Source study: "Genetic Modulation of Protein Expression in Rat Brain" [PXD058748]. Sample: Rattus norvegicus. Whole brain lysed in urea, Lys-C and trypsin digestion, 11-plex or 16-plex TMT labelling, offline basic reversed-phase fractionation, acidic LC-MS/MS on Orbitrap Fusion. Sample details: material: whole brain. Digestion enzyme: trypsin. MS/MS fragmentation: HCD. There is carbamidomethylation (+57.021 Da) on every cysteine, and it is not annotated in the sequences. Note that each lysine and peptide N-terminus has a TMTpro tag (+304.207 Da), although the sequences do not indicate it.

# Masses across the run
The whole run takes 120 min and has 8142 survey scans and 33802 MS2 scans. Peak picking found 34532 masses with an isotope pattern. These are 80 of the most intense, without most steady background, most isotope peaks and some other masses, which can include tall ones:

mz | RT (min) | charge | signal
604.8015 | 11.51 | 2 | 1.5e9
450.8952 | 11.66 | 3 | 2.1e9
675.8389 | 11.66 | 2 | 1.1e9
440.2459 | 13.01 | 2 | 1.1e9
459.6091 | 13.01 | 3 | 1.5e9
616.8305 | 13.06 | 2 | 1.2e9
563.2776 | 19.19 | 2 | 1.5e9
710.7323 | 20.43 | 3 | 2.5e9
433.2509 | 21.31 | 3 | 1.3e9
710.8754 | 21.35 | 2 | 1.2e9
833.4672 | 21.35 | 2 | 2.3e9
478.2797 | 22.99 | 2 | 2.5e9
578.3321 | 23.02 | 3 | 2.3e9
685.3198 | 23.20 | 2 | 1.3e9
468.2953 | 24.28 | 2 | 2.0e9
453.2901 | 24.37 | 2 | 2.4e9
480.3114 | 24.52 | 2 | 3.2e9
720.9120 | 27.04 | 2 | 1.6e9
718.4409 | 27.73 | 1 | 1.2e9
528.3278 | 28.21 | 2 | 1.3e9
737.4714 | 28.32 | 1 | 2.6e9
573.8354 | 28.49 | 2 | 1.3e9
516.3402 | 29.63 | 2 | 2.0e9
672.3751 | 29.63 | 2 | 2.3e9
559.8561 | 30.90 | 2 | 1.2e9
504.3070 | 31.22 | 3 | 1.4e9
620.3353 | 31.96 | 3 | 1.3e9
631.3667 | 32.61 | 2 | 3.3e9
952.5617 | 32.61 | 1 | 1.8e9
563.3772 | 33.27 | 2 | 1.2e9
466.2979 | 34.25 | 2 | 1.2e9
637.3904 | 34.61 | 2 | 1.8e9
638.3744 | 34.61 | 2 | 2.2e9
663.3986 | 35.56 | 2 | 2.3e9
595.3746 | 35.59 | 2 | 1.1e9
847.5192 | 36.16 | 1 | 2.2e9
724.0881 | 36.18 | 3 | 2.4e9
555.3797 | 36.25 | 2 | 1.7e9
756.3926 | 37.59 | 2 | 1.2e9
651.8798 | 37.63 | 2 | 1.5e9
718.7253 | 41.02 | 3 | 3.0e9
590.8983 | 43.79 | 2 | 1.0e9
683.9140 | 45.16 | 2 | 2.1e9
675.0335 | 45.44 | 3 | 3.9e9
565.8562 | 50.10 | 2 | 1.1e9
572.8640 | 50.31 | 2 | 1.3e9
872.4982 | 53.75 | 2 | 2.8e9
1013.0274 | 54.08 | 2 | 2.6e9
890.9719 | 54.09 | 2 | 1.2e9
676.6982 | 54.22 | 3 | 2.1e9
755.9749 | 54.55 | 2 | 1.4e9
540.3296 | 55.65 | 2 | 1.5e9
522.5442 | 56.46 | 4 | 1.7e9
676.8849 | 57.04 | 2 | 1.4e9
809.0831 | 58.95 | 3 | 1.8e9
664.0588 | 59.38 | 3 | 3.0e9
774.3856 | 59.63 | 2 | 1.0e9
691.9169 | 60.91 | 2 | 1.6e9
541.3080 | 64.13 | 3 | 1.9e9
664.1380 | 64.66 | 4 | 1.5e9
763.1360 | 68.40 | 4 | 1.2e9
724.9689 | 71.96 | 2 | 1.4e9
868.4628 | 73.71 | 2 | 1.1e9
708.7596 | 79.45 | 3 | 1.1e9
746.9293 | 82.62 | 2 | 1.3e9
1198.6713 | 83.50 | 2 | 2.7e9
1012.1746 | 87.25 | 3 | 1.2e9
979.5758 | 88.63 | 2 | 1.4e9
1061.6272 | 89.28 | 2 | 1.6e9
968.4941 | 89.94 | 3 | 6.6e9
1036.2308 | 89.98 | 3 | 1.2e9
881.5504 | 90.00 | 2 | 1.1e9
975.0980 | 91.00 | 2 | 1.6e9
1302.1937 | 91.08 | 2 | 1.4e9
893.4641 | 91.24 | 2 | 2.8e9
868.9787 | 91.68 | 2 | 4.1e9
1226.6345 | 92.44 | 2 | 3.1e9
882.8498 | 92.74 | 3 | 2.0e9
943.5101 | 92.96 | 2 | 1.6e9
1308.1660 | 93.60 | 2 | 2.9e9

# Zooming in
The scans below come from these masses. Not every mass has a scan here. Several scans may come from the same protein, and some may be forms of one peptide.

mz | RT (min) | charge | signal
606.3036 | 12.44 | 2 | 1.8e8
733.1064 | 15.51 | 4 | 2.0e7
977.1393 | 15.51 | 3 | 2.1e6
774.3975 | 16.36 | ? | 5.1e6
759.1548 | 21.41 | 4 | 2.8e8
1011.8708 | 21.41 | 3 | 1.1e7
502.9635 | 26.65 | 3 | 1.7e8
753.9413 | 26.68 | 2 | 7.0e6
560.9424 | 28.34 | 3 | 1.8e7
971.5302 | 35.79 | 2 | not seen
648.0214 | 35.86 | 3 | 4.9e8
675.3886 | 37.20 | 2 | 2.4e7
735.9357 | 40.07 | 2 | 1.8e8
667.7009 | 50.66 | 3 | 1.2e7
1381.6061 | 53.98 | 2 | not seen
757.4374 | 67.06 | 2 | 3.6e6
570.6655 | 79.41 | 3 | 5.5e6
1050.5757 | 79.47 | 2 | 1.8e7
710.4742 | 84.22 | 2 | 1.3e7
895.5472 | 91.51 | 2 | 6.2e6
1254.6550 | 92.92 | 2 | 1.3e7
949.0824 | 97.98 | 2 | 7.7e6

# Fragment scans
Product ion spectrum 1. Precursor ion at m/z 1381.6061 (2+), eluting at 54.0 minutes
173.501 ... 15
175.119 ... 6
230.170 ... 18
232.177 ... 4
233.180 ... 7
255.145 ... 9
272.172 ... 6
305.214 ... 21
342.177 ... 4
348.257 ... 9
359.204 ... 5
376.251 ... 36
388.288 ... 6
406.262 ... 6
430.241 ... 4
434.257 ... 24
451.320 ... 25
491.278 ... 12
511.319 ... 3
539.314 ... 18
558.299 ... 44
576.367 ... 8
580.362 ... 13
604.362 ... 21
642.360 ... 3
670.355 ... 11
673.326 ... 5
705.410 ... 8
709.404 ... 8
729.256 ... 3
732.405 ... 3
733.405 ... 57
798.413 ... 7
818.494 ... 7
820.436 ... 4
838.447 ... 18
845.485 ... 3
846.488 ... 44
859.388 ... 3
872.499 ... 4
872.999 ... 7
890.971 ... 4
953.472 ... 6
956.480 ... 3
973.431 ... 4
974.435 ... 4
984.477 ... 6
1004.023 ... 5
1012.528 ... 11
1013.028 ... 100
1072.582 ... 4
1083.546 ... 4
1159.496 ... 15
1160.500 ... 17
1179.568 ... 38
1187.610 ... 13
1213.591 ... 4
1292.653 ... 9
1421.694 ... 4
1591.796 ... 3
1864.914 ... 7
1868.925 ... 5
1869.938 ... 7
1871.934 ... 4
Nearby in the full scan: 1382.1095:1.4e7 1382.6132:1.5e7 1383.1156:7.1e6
Match: AYMQGEVEFEDGENGEDGAASPR 0.99
Marked peaks:
175.119,y1+
272.172,y2+
359.204,y3+
430.241,y4+
558.299,y6+
673.326,y7+
859.388,y9+
973.431,y10+
1159.496,y12+
376.251,b1+
539.314,b2+
670.355,b3+
798.413,b4+
984.477,b6+
1083.546,b7+
255.145,y2-NH3+
342.177,y3-NH3+
348.257,a1+
511.319,a2+
642.360,a3+
956.480,a6+
305.214,whole tag
974.435,y10+ iso1
1160.500,y12+ iso1

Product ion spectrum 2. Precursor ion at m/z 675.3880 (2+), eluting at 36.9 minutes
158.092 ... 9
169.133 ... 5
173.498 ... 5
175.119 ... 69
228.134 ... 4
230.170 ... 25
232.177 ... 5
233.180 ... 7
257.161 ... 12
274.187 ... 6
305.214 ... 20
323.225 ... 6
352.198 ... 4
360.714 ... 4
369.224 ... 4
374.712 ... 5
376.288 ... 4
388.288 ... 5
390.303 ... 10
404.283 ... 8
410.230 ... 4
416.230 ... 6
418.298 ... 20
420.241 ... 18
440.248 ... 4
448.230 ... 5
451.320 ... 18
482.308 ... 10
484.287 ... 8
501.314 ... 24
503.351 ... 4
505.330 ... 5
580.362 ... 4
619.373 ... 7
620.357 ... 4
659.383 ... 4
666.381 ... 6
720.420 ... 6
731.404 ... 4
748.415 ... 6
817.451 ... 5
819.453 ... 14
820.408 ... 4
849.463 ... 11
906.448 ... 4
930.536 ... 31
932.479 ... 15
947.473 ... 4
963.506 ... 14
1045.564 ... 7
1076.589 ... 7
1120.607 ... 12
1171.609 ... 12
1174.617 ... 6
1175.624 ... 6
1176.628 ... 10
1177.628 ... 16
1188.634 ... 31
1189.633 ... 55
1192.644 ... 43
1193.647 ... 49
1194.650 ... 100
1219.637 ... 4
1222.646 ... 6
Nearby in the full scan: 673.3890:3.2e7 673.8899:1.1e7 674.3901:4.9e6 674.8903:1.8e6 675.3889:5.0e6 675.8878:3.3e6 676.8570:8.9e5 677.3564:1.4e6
Match: DLSAGAVSAVR 0.99
Marked peaks:
175.119,y1+
274.187,y2+
659.383,y7+
817.451,y9+
930.536,y10+
420.241,b1+
620.357,b3+
748.415,b5+
819.453,b6+
1076.589,b9+
158.092,y1-NH3+
257.161,y2-NH3+
505.330,a2+
720.420,a5+
666.381,precursor-H2O++
228.134,internal-GAV
305.214,whole tag

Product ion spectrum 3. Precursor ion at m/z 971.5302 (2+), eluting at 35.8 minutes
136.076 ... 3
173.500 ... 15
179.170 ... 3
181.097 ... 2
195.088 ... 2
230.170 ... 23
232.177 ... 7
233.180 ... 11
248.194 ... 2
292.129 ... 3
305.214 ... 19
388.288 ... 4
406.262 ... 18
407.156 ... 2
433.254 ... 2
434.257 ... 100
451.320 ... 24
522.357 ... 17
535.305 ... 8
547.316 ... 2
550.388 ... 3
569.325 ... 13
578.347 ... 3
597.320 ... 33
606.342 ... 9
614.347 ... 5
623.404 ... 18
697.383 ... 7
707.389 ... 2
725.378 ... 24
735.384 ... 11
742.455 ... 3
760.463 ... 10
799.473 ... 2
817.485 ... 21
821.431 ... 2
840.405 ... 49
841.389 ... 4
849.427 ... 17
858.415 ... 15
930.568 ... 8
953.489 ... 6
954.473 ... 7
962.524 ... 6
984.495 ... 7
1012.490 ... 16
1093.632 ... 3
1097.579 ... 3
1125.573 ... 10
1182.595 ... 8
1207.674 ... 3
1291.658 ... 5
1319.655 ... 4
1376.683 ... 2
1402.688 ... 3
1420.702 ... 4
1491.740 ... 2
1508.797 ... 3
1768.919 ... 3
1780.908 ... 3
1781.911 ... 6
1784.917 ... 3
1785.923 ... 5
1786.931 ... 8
Match: ETAENYLGHTAK 0.99
Marked peaks:
451.320,y1+
522.357,y2+
623.404,y3+
760.463,y4+
817.485,y5+
930.568,y6+
1093.632,y7+
547.316,y7++
1207.674,y8+
1508.797,y11+
434.257,b1+
535.305,b2+
606.342,b3+
735.384,b4+
849.427,b5+
1012.490,b6+
1125.573,b7+
1182.595,b8+
1319.655,b9+
1420.702,b10+
1491.740,b11+
742.455,y4-H2O+
799.473,y5-H2O+
1402.688,b10-H2O+
406.262,a1+
578.347,a3+
707.389,a4+
821.431,a5+
984.495,a6+
1097.579,a7+
1291.658,a9+
962.524,precursor-H2O++
195.088,internal-GH
407.156,internal-ENY
136.076,imm. Y
305.214,whole tag

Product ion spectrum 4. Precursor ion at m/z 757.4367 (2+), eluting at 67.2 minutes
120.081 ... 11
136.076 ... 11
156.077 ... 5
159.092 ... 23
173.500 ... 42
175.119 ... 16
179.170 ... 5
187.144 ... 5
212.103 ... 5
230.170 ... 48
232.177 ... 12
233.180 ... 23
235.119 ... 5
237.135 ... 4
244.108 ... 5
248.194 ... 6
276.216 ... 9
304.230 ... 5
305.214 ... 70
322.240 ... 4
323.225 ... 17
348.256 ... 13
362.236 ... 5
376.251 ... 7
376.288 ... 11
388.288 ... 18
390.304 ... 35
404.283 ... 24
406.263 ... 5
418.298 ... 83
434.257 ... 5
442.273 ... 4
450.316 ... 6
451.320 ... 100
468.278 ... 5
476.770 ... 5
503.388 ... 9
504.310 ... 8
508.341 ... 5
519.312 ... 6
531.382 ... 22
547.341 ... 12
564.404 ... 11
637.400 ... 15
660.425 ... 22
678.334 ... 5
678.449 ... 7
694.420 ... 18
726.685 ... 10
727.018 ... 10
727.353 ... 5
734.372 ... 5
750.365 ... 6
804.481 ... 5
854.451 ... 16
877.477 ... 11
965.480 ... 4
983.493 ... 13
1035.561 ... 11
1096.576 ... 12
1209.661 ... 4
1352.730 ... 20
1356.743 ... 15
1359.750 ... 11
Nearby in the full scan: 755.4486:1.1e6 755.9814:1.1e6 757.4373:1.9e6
Match: LIECGWK 0.99
Marked peaks:
451.320,y1+
637.400,y2+
694.420,y3+
854.451,y4+
983.493,y5+
1096.576,y6+
418.298,b1+
531.382,b2+
660.425,b3+
877.477,b5+
965.480,y5-H2O+
390.304,a1+
503.388,a2+
244.108,internal-GW
159.092,imm. W
305.214,whole tag

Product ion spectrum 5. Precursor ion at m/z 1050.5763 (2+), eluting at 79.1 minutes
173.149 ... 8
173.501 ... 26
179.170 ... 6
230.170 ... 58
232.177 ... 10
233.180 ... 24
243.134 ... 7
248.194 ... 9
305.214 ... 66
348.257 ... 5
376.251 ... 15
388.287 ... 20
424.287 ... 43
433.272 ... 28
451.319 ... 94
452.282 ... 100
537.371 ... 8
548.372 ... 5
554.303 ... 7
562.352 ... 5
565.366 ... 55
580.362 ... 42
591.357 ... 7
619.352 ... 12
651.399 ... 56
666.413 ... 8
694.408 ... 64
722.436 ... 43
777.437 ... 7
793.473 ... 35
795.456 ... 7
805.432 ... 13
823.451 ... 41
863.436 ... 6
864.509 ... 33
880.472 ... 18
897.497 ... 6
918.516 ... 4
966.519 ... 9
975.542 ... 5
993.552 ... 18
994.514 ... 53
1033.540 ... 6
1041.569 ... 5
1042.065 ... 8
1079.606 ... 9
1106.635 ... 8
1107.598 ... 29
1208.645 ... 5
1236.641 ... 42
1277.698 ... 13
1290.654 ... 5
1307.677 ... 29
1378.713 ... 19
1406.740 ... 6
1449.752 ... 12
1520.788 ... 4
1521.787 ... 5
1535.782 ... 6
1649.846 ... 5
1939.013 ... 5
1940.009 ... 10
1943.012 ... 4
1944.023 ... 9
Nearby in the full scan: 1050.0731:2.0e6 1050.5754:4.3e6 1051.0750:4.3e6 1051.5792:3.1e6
Match: FLEEGNLEAAAAEK 0.99
Marked peaks:
451.319,y1+
580.362,y2+
651.399,y3+
722.436,y4+
793.473,y5+
864.509,y6+
993.552,y7+
1106.635,y8+
1277.698,y10+
1406.740,y11+
1535.782,y12+
452.282,b1+
565.366,b2+
694.408,b3+
823.451,b4+
880.472,b5+
994.514,b6+
1107.598,b7+
1236.641,b8+
1307.677,b9+
1378.713,b10+
1449.752,b11+
1520.788,b12+
562.352,y2-H2O+
975.542,y7-H2O+
805.432,b4-H2O+
1290.654,b9-NH3+
424.287,a1+
537.371,a2+
666.413,a3+
795.456,a4+
966.519,a6+
1079.606,a7+
1208.645,a8+
1041.569,precursor-H2O++
1042.065,precursor-NH3++
243.134,internal-LE
305.214,whole tag
1521.787,b12+ iso1

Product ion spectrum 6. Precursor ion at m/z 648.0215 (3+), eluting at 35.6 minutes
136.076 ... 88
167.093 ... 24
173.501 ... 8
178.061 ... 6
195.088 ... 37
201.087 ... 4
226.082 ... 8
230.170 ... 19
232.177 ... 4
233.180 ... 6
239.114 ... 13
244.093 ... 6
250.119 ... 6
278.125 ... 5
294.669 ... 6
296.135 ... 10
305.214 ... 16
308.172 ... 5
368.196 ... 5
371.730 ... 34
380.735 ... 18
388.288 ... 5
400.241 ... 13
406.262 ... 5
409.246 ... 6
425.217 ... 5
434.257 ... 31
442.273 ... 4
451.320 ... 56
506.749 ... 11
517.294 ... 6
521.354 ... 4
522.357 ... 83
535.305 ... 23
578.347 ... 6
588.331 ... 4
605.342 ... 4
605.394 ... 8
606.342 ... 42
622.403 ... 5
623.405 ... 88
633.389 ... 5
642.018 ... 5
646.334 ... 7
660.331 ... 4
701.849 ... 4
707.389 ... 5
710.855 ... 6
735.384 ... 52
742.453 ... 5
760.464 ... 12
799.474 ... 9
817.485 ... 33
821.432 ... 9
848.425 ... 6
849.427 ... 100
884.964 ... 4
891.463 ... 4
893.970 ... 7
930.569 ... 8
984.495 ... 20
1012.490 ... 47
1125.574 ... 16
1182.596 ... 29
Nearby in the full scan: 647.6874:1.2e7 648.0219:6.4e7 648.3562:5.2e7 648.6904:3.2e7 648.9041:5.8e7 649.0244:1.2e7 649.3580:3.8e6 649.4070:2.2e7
Same neutral mass as scan 3, at another charge and at about the same time. The peaks in common include scan 3's b7+, b8+, y1+, y2+, y3+, y4+, y5+ and y6+.
Match: ETAENYLGHTAK 0.99
Marked peaks:
451.320,y1+
522.357,y2+
623.405,y3+
760.464,y4+
380.735,y4++
817.485,y5+
409.246,y5++
930.569,y6+
434.257,b1+
535.305,b2+
606.342,b3+
735.384,b4+
849.427,b5+
1012.490,b6+
1125.574,b7+
1182.596,b8+
660.331,b9++
710.855,b10++
605.394,y3-H2O+
742.453,y4-H2O+
371.730,y4-H2O++
799.474,y5-H2O+
400.241,y5-H2O++
517.294,b2-H2O+
588.331,b3-H2O+
701.849,b10-H2O++
406.262,a1+
578.347,a3+
707.389,a4+
821.432,a5+
984.495,a6+
642.018,precursor-H2O+++
167.093,internal-GH-CO
195.088,internal-GH
201.087,internal-AE
226.082,internal-EN-H2O
239.114,internal-HT
244.093,internal-EN
278.125,internal-GHT-H2O
296.135,internal-GHT
308.172,internal-LGH
136.076,imm. Y
305.214,whole tag

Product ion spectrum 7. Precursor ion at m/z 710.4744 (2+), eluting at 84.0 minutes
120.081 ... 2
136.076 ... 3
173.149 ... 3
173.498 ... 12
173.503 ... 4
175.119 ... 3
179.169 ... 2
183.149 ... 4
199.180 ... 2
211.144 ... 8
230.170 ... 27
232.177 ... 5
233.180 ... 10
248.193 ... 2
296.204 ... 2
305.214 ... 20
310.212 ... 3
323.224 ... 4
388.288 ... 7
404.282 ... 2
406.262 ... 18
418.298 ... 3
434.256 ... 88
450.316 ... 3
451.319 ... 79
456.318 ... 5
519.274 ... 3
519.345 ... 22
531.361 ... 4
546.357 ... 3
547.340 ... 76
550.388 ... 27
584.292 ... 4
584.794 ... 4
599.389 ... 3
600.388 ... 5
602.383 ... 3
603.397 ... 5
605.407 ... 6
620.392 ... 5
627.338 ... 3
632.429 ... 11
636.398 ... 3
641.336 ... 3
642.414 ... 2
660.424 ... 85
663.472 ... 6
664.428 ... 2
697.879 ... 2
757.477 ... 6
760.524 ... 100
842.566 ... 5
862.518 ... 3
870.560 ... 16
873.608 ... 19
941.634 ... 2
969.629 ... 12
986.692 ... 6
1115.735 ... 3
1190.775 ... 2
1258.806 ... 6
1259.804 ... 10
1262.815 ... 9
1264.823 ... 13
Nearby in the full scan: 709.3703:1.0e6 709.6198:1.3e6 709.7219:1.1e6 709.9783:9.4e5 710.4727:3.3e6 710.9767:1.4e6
Match: EILPLVK 0.99
Marked peaks:
451.319,y1+
550.388,y2+
663.472,y3+
760.524,y4+
873.608,y5+
986.692,y6+
434.256,b1+
547.340,b2+
660.424,b3+
757.477,b4+
870.560,b5+
969.629,b6+
642.414,b3-H2O+
406.262,a1+
519.345,a2+
632.429,a3+
842.566,a5+
941.634,a6+
183.149,internal-LP-CO
211.144,internal-LP
310.212,internal-PLV
305.214,whole tag

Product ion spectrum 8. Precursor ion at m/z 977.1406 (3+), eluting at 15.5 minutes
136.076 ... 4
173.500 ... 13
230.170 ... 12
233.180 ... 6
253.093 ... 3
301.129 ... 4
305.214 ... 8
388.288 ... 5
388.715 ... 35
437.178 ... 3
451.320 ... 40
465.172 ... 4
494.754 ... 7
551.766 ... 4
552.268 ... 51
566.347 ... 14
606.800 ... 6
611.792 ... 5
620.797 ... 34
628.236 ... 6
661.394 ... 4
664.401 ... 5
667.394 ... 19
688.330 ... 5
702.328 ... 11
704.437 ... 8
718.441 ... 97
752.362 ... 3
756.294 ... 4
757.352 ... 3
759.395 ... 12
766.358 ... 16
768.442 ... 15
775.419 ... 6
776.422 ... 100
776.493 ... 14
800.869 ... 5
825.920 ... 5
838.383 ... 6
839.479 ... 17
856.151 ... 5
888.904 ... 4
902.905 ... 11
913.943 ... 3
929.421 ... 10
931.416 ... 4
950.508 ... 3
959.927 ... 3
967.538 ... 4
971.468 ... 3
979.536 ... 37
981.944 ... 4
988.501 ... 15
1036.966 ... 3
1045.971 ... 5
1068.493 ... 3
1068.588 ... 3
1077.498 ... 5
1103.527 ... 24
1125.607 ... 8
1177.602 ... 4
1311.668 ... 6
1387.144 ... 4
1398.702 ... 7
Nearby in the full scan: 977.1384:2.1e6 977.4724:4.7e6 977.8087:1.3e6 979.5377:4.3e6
Match: READPDDHYQSGEGTQATTDK 0.99
Marked peaks:
451.320,y1+
566.347,y2+
667.394,y3+
768.442,y4+
839.479,y5+
967.538,y6+
1068.588,y7+
1125.607,y8+
1311.668,y10+
1398.702,y11+
913.943,y14++
1077.498,y17++
661.394,b3+
776.422,b4+
388.715,b4++
988.501,b6+
494.754,b6++
1103.527,b7+
552.268,b7++
620.797,b8++
702.328,b9++
766.358,b10++
838.383,b12++
902.905,b13++
931.416,b14++
981.944,b15++
1045.971,b16++
950.508,y6-NH3+
1068.493,y17-H2O++
759.395,b4-NH3+
611.792,b8-H2O++
757.352,b10-H2O++
800.869,b11-H2O++
1036.966,b16-H2O++
253.093,internal-DH
301.129,internal-HY
465.172,internal-PDDH
628.236,internal-PDDHY
756.294,internal-PDDHYQ
136.076,imm. Y
305.214,whole tag

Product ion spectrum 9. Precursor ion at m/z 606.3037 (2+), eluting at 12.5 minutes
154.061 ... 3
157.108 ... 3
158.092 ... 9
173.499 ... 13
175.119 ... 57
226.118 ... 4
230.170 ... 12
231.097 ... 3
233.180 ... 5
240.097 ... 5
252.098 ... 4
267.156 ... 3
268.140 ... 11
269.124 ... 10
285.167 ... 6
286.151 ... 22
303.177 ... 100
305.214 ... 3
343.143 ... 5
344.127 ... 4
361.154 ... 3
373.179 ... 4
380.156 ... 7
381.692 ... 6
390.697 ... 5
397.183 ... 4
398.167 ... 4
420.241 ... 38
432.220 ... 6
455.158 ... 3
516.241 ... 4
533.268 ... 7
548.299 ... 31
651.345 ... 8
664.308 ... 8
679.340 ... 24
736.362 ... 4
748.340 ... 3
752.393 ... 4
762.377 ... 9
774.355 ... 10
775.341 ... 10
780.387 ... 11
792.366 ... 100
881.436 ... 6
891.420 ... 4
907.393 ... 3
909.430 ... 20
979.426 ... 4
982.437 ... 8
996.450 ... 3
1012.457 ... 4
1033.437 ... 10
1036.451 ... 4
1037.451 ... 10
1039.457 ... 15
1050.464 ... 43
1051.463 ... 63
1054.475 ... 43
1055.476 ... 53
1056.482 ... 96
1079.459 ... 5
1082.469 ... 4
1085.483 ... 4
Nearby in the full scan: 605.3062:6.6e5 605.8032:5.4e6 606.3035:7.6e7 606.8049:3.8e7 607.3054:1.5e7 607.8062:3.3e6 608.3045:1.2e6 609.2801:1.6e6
Match: DQMTEQR 0.99
Marked peaks:
175.119,y1+
303.177,y2+
432.220,y3+
533.268,y4+
664.308,y5+
792.366,y6+
420.241,b1+
548.299,b2+
679.340,b3+
780.387,b4+
909.430,b5+
157.108,y1-H2O+
158.092,y1-NH3+
285.167,y2-H2O+
286.151,y2-NH3+
516.241,y4-NH3+
774.355,y6-H2O+
775.341,y6-NH3+
762.377,b4-H2O+
891.420,b5-H2O+
651.345,a3+
752.393,a4+
881.436,a5+
231.097,internal-TE
343.143,internal-QMT-H2O
361.154,internal-QMT
305.214,whole tag

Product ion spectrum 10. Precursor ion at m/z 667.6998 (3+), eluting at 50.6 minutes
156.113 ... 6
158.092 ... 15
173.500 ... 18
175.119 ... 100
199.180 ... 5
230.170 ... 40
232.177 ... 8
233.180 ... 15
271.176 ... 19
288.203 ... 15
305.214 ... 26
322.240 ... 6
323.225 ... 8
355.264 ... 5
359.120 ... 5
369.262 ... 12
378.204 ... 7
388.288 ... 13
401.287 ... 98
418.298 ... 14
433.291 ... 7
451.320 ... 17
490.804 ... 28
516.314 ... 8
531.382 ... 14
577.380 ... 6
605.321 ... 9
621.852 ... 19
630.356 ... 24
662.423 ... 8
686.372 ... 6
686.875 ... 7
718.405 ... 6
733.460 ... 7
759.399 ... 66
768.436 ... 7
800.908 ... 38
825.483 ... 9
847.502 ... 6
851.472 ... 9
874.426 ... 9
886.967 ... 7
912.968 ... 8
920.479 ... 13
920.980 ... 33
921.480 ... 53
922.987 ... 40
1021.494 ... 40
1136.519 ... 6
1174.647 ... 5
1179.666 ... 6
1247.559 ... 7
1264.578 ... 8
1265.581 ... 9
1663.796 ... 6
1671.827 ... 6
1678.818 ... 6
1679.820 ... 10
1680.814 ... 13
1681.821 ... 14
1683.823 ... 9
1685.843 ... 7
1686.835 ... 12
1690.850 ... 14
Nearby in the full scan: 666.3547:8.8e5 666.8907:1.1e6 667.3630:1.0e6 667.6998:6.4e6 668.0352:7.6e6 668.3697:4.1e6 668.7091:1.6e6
Match: KQDFDENDILR 0.99
Marked peaks:
175.119,y1+
288.203,y2+
401.287,y3+
516.314,y4+
630.356,y5+
759.399,y6+
874.426,y7+
1021.494,y8+
1136.519,y9+
1264.578,y10+
369.262,b1++
433.291,b2++
490.804,b3++
621.852,b5++
686.372,b6++
800.908,b8++
158.092,y1-NH3+
271.176,y2-NH3+
1247.559,y10-NH3+
359.120,internal-DEN
305.214,whole tag
686.875,b6++ iso1
1265.581,y10+ iso1

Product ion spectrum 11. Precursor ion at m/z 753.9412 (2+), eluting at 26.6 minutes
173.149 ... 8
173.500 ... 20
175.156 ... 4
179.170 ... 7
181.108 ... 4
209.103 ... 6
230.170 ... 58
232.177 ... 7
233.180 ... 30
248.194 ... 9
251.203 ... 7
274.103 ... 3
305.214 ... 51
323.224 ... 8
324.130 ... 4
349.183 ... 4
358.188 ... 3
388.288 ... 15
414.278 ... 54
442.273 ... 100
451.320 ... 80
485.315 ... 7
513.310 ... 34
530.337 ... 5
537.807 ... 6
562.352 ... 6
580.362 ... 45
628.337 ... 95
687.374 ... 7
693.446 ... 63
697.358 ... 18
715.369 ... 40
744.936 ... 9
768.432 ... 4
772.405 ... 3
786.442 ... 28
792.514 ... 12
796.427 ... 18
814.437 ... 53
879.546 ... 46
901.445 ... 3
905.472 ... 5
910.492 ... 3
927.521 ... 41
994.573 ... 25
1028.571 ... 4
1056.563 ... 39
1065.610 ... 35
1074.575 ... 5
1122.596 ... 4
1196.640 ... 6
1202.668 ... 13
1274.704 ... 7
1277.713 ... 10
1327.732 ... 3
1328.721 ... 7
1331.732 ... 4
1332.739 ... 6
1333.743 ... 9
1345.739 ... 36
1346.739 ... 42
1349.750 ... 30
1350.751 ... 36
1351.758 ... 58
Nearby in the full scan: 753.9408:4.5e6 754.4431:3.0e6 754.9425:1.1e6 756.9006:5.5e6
Match: HADSVLEK 0.99
Marked peaks:
451.320,y1+
580.362,y2+
693.446,y3+
792.514,y4+
879.546,y5+
994.573,y6+
1065.610,y7+
442.273,b1+
513.310,b2+
628.337,b3+
715.369,b4+
358.188,b4++
814.437,b5+
927.521,b6+
1056.563,b7+
562.352,y2-H2O+
697.358,b4-H2O+
349.183,b4-H2O++
796.427,b5-H2O+
414.278,a1+
485.315,a2+
687.374,a4+
786.442,a5+
1028.571,a7+
744.936,precursor-H2O++
274.103,internal-ADS
305.214,whole tag

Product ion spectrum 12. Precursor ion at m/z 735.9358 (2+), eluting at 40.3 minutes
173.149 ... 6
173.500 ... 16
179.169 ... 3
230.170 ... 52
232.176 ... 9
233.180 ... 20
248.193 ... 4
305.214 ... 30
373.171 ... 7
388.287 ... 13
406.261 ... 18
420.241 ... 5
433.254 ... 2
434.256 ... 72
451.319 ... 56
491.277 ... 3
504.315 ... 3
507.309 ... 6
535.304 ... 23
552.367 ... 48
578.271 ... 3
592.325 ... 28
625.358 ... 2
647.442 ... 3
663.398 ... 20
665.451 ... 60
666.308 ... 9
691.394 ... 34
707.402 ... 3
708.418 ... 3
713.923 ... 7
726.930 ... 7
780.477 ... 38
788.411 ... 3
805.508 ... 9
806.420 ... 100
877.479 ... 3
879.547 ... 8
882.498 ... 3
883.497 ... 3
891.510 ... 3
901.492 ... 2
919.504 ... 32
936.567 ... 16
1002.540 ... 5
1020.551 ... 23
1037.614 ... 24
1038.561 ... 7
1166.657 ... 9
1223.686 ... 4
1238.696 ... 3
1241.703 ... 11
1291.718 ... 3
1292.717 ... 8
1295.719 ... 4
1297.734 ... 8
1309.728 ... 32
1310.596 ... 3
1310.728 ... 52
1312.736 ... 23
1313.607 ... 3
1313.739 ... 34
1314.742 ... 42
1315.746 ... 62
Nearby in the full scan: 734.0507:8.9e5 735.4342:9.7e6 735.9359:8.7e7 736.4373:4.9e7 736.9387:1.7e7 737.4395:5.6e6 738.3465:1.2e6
Match: ETGVDLTK 0.99
Marked peaks:
451.319,y1+
552.367,y2+
665.451,y3+
780.477,y4+
879.547,y5+
936.567,y6+
1037.614,y7+
434.256,b1+
535.304,b2+
592.325,b3+
691.394,b4+
806.420,b5+
919.504,b6+
1020.551,b7+
647.442,y3-H2O+
788.411,b5-H2O+
901.492,b6-H2O+
1002.540,b7-H2O+
406.261,a1+
507.309,a2+
663.398,a4+
891.510,a6+
726.930,precursor-H2O++
373.171,internal-TGVD
305.214,whole tag

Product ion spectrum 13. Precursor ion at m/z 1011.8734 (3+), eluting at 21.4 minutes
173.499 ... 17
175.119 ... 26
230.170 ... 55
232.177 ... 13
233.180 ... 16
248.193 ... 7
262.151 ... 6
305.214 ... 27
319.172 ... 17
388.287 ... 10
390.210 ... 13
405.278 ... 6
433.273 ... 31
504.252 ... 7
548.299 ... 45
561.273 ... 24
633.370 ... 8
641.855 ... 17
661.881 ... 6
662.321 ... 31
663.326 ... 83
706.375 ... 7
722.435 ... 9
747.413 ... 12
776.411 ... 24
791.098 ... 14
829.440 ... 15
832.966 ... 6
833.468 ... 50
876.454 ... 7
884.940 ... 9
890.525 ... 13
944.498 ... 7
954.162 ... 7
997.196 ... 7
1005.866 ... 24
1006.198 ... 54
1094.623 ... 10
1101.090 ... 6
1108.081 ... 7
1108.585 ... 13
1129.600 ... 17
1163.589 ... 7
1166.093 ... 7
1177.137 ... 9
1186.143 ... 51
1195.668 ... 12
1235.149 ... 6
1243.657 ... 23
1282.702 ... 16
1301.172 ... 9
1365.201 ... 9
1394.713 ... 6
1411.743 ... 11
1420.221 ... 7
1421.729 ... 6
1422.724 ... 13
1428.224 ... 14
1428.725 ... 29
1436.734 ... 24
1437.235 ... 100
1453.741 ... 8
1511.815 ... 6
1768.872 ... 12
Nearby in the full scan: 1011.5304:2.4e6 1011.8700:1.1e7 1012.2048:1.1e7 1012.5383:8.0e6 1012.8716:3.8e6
Match: QDDLGKGGNEESTKTGNAGSR 0.99
Marked peaks:
175.119,y1+
262.151,y2+
319.172,y3+
390.210,y4+
504.252,y5+
561.273,y6+
662.321,y7+
1094.623,y8+
1195.668,y9+
1282.702,y10+
641.855,y10++
1411.743,y11+
706.375,y11++
1768.872,y15+
884.940,y15++
1101.090,y16++
1129.600,y17++
1186.143,y18++
791.098,y18+++
1243.657,y19++
829.440,y19+++
1301.172,y20++
433.273,b1+
548.299,b2+
663.326,b3+
776.411,b4+
633.370,b6++
661.881,b7++
747.413,b9++
876.454,b11++
1394.713,y11-NH3+
1177.137,y18-H2O++
1235.149,y19-NH3++
1421.729,b20-NH3++
405.278,a1+
1005.866,precursor-H2O+++
1006.198,precursor-NH3+++
722.435,internal-STKT
305.214,whole tag

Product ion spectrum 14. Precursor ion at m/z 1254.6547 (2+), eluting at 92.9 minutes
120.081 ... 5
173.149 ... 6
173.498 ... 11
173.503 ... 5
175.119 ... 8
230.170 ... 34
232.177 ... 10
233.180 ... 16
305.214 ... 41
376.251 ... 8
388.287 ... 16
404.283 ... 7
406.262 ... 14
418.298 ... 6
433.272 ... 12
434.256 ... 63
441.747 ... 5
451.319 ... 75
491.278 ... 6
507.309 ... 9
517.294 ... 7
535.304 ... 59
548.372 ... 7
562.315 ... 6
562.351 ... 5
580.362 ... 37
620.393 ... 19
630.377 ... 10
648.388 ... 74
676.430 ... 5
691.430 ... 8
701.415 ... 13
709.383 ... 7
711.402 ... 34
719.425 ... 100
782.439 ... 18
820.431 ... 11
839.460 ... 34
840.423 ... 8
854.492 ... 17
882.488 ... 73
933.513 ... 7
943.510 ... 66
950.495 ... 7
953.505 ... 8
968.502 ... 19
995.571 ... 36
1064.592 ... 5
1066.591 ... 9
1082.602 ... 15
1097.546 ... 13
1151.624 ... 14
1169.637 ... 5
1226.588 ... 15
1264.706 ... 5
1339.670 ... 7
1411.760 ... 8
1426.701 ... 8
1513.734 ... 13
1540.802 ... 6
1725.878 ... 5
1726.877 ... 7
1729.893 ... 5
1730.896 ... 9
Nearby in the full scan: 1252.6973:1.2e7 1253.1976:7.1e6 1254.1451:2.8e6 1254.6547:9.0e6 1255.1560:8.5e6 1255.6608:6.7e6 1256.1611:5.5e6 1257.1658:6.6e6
Match: ETLAYLSSLEEEGAMEK 0.99
Marked peaks:
451.319,y1+
580.362,y2+
711.402,y3+
782.439,y4+
839.460,y5+
968.502,y6+
1097.546,y7+
1226.588,y8+
1339.670,y9+
1426.701,y10+
1513.734,y11+
434.256,b1+
535.304,b2+
648.388,b3+
719.425,b4+
882.488,b5+
995.571,b6+
1082.602,b7+
1169.637,b8+
1411.760,b10+
1540.802,b11+
1726.877,b13+
562.351,y2-H2O+
950.495,y6-H2O+
517.294,b2-H2O+
630.377,b3-H2O+
701.415,b4-H2O+
1064.592,b7-H2O+
1151.624,b8-H2O+
1264.706,b9-H2O+
406.262,a1+
507.309,a2+
620.393,a3+
691.430,a4+
854.492,a5+
305.214,whole tag

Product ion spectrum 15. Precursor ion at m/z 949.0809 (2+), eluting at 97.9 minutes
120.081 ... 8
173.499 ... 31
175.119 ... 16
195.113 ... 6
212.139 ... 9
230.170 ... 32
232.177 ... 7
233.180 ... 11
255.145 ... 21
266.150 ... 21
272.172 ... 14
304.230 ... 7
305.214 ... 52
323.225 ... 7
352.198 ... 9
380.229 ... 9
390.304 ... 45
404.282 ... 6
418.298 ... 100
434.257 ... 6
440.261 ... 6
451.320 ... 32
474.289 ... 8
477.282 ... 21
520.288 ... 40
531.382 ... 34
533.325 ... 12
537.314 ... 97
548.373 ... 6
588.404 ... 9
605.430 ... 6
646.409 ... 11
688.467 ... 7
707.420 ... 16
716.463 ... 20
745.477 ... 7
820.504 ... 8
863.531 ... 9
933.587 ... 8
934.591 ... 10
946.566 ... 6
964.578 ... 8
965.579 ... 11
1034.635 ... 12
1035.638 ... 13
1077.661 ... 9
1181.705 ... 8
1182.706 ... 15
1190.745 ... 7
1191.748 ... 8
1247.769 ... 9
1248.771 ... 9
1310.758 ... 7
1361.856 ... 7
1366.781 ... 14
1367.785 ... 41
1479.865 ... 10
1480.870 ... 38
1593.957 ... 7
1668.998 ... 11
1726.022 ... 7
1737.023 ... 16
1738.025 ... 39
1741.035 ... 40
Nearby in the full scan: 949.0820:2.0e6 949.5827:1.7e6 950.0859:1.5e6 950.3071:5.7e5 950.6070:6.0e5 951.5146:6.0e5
Match: LLGQFTLIGIPPAPR 0.99
Marked peaks:
175.119,y1+
272.172,y2+
440.261,y4+
537.314,y5+
707.420,y7+
820.504,y8+
933.587,y9+
1034.635,y10+
1181.705,y11+
1366.781,y13+
1479.865,y14+
418.298,b1+
531.382,b2+
588.404,b3+
716.463,b4+
863.531,b5+
964.578,b6+
1077.661,b7+
1190.745,b8+
1247.769,b9+
255.145,y2-NH3+
520.288,y5-NH3+
946.566,b6-H2O+
390.304,a1+
688.467,a4+
195.113,internal-PP
266.150,internal-PPA
120.081,imm. F
305.214,whole tag
1035.638,y10+ iso1
1191.748,b8+ iso1
1248.771,b9+ iso1

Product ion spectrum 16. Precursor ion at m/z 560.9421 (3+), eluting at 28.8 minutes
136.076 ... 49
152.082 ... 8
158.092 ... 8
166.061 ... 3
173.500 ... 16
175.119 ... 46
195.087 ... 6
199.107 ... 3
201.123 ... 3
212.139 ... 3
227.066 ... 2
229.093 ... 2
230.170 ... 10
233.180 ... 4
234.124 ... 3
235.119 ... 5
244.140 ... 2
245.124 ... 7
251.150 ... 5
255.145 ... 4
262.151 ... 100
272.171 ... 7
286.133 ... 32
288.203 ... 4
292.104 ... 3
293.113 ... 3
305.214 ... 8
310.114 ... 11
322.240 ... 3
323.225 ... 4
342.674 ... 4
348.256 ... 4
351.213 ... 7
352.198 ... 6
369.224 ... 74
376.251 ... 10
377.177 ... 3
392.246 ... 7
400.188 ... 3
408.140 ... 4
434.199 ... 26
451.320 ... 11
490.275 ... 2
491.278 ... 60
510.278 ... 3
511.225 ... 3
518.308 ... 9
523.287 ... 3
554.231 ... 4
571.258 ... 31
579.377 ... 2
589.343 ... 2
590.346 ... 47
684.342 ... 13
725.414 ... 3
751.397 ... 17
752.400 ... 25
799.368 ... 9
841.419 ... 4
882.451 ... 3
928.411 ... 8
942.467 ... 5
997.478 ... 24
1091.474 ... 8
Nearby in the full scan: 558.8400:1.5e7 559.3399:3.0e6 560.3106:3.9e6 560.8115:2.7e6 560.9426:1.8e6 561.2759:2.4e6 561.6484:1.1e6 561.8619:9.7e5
Match: ADVYEDIHGDSR 0.99
Marked peaks:
175.119,y1+
262.151,y2+
377.177,y3+
434.199,y4+
571.258,y5+
286.133,y5++
684.342,y6+
342.674,y6++
799.368,y7+
400.188,y7++
928.411,y8+
1091.474,y9+
376.251,b1+
491.278,b2+
590.346,b3+
882.451,b5+
997.478,b6+
158.092,y1-NH3+
244.140,y2-H2O+
245.124,y2-NH3+
554.231,y5-NH3+
348.256,a1+
195.087,internal-HG
251.150,internal-IH
293.113,internal-YE
310.114,internal-HGD
408.140,internal-YED
136.076,imm. Y
305.214,whole tag

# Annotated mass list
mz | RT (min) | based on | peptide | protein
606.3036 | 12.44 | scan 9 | DQMTEQR | Itpr1
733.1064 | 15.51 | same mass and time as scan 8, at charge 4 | READPDDHYQSGEGTQATTDK | Itpr1
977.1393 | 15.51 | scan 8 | READPDDHYQSGEGTQATTDK | Itpr1
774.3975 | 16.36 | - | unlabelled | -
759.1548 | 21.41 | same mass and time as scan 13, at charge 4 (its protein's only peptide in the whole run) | QDDLGKGGNEESTKTGNAGSR | Sod1 (rests on one peptide)
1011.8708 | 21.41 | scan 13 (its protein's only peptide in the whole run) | QDDLGKGGNEESTKTGNAGSR | Sod1 (rests on one peptide)
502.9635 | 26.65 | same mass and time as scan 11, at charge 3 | HADSVLEK | Itpr1
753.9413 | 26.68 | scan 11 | HADSVLEK | Itpr1
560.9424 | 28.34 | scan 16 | ADVYEDIHGDSR | Sugp2
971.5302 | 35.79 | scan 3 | ETAENYLGHTAK | Hspa9
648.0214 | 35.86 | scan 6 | ETAENYLGHTAK | Hspa9
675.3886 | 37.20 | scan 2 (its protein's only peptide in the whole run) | DLSAGAVSAVR | Asrgl1 (rests on one peptide)
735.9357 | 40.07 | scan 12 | ETGVDLTK | Hspa9
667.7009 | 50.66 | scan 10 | KQDFDENDILR | Eif5b
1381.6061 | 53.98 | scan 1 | AYMQGEVEFEDGENGEDGAASPR | Itpr1
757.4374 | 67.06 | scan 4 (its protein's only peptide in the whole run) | LIECGWK | Eny2 (rests on one peptide)
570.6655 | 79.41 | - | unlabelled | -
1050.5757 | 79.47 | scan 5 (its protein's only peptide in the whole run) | FLEEGNLEAAAAEK | Osbpl6 (rests on one peptide)
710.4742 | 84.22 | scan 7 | EILPLVK | Ppp4r4
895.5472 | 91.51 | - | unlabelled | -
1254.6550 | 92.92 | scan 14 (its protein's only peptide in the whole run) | ETLAYLSSLEEEGAMEK | Hip1 (rests on one peptide)
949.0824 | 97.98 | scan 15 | LLGQFTLIGIPPAPR | Hspa9

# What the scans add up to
- Scans 1, 8, 9 and 11: 4 peptides of Inositol 1,4,5-trisphosphate-gated calcium channel ITPR1 (Itpr1, P29994). These scans cover residues 1470-1477, 1932-1952, 2128-2150 and 2721-2727 of its 2750 residues.
- Scans 3, 6, 12 and 15: 3 peptides of Stress-70 protein, mitochondrial (Hspa9, P48721). These scans cover residues 176-187, 293-300 and 499-513 of its 679 residues.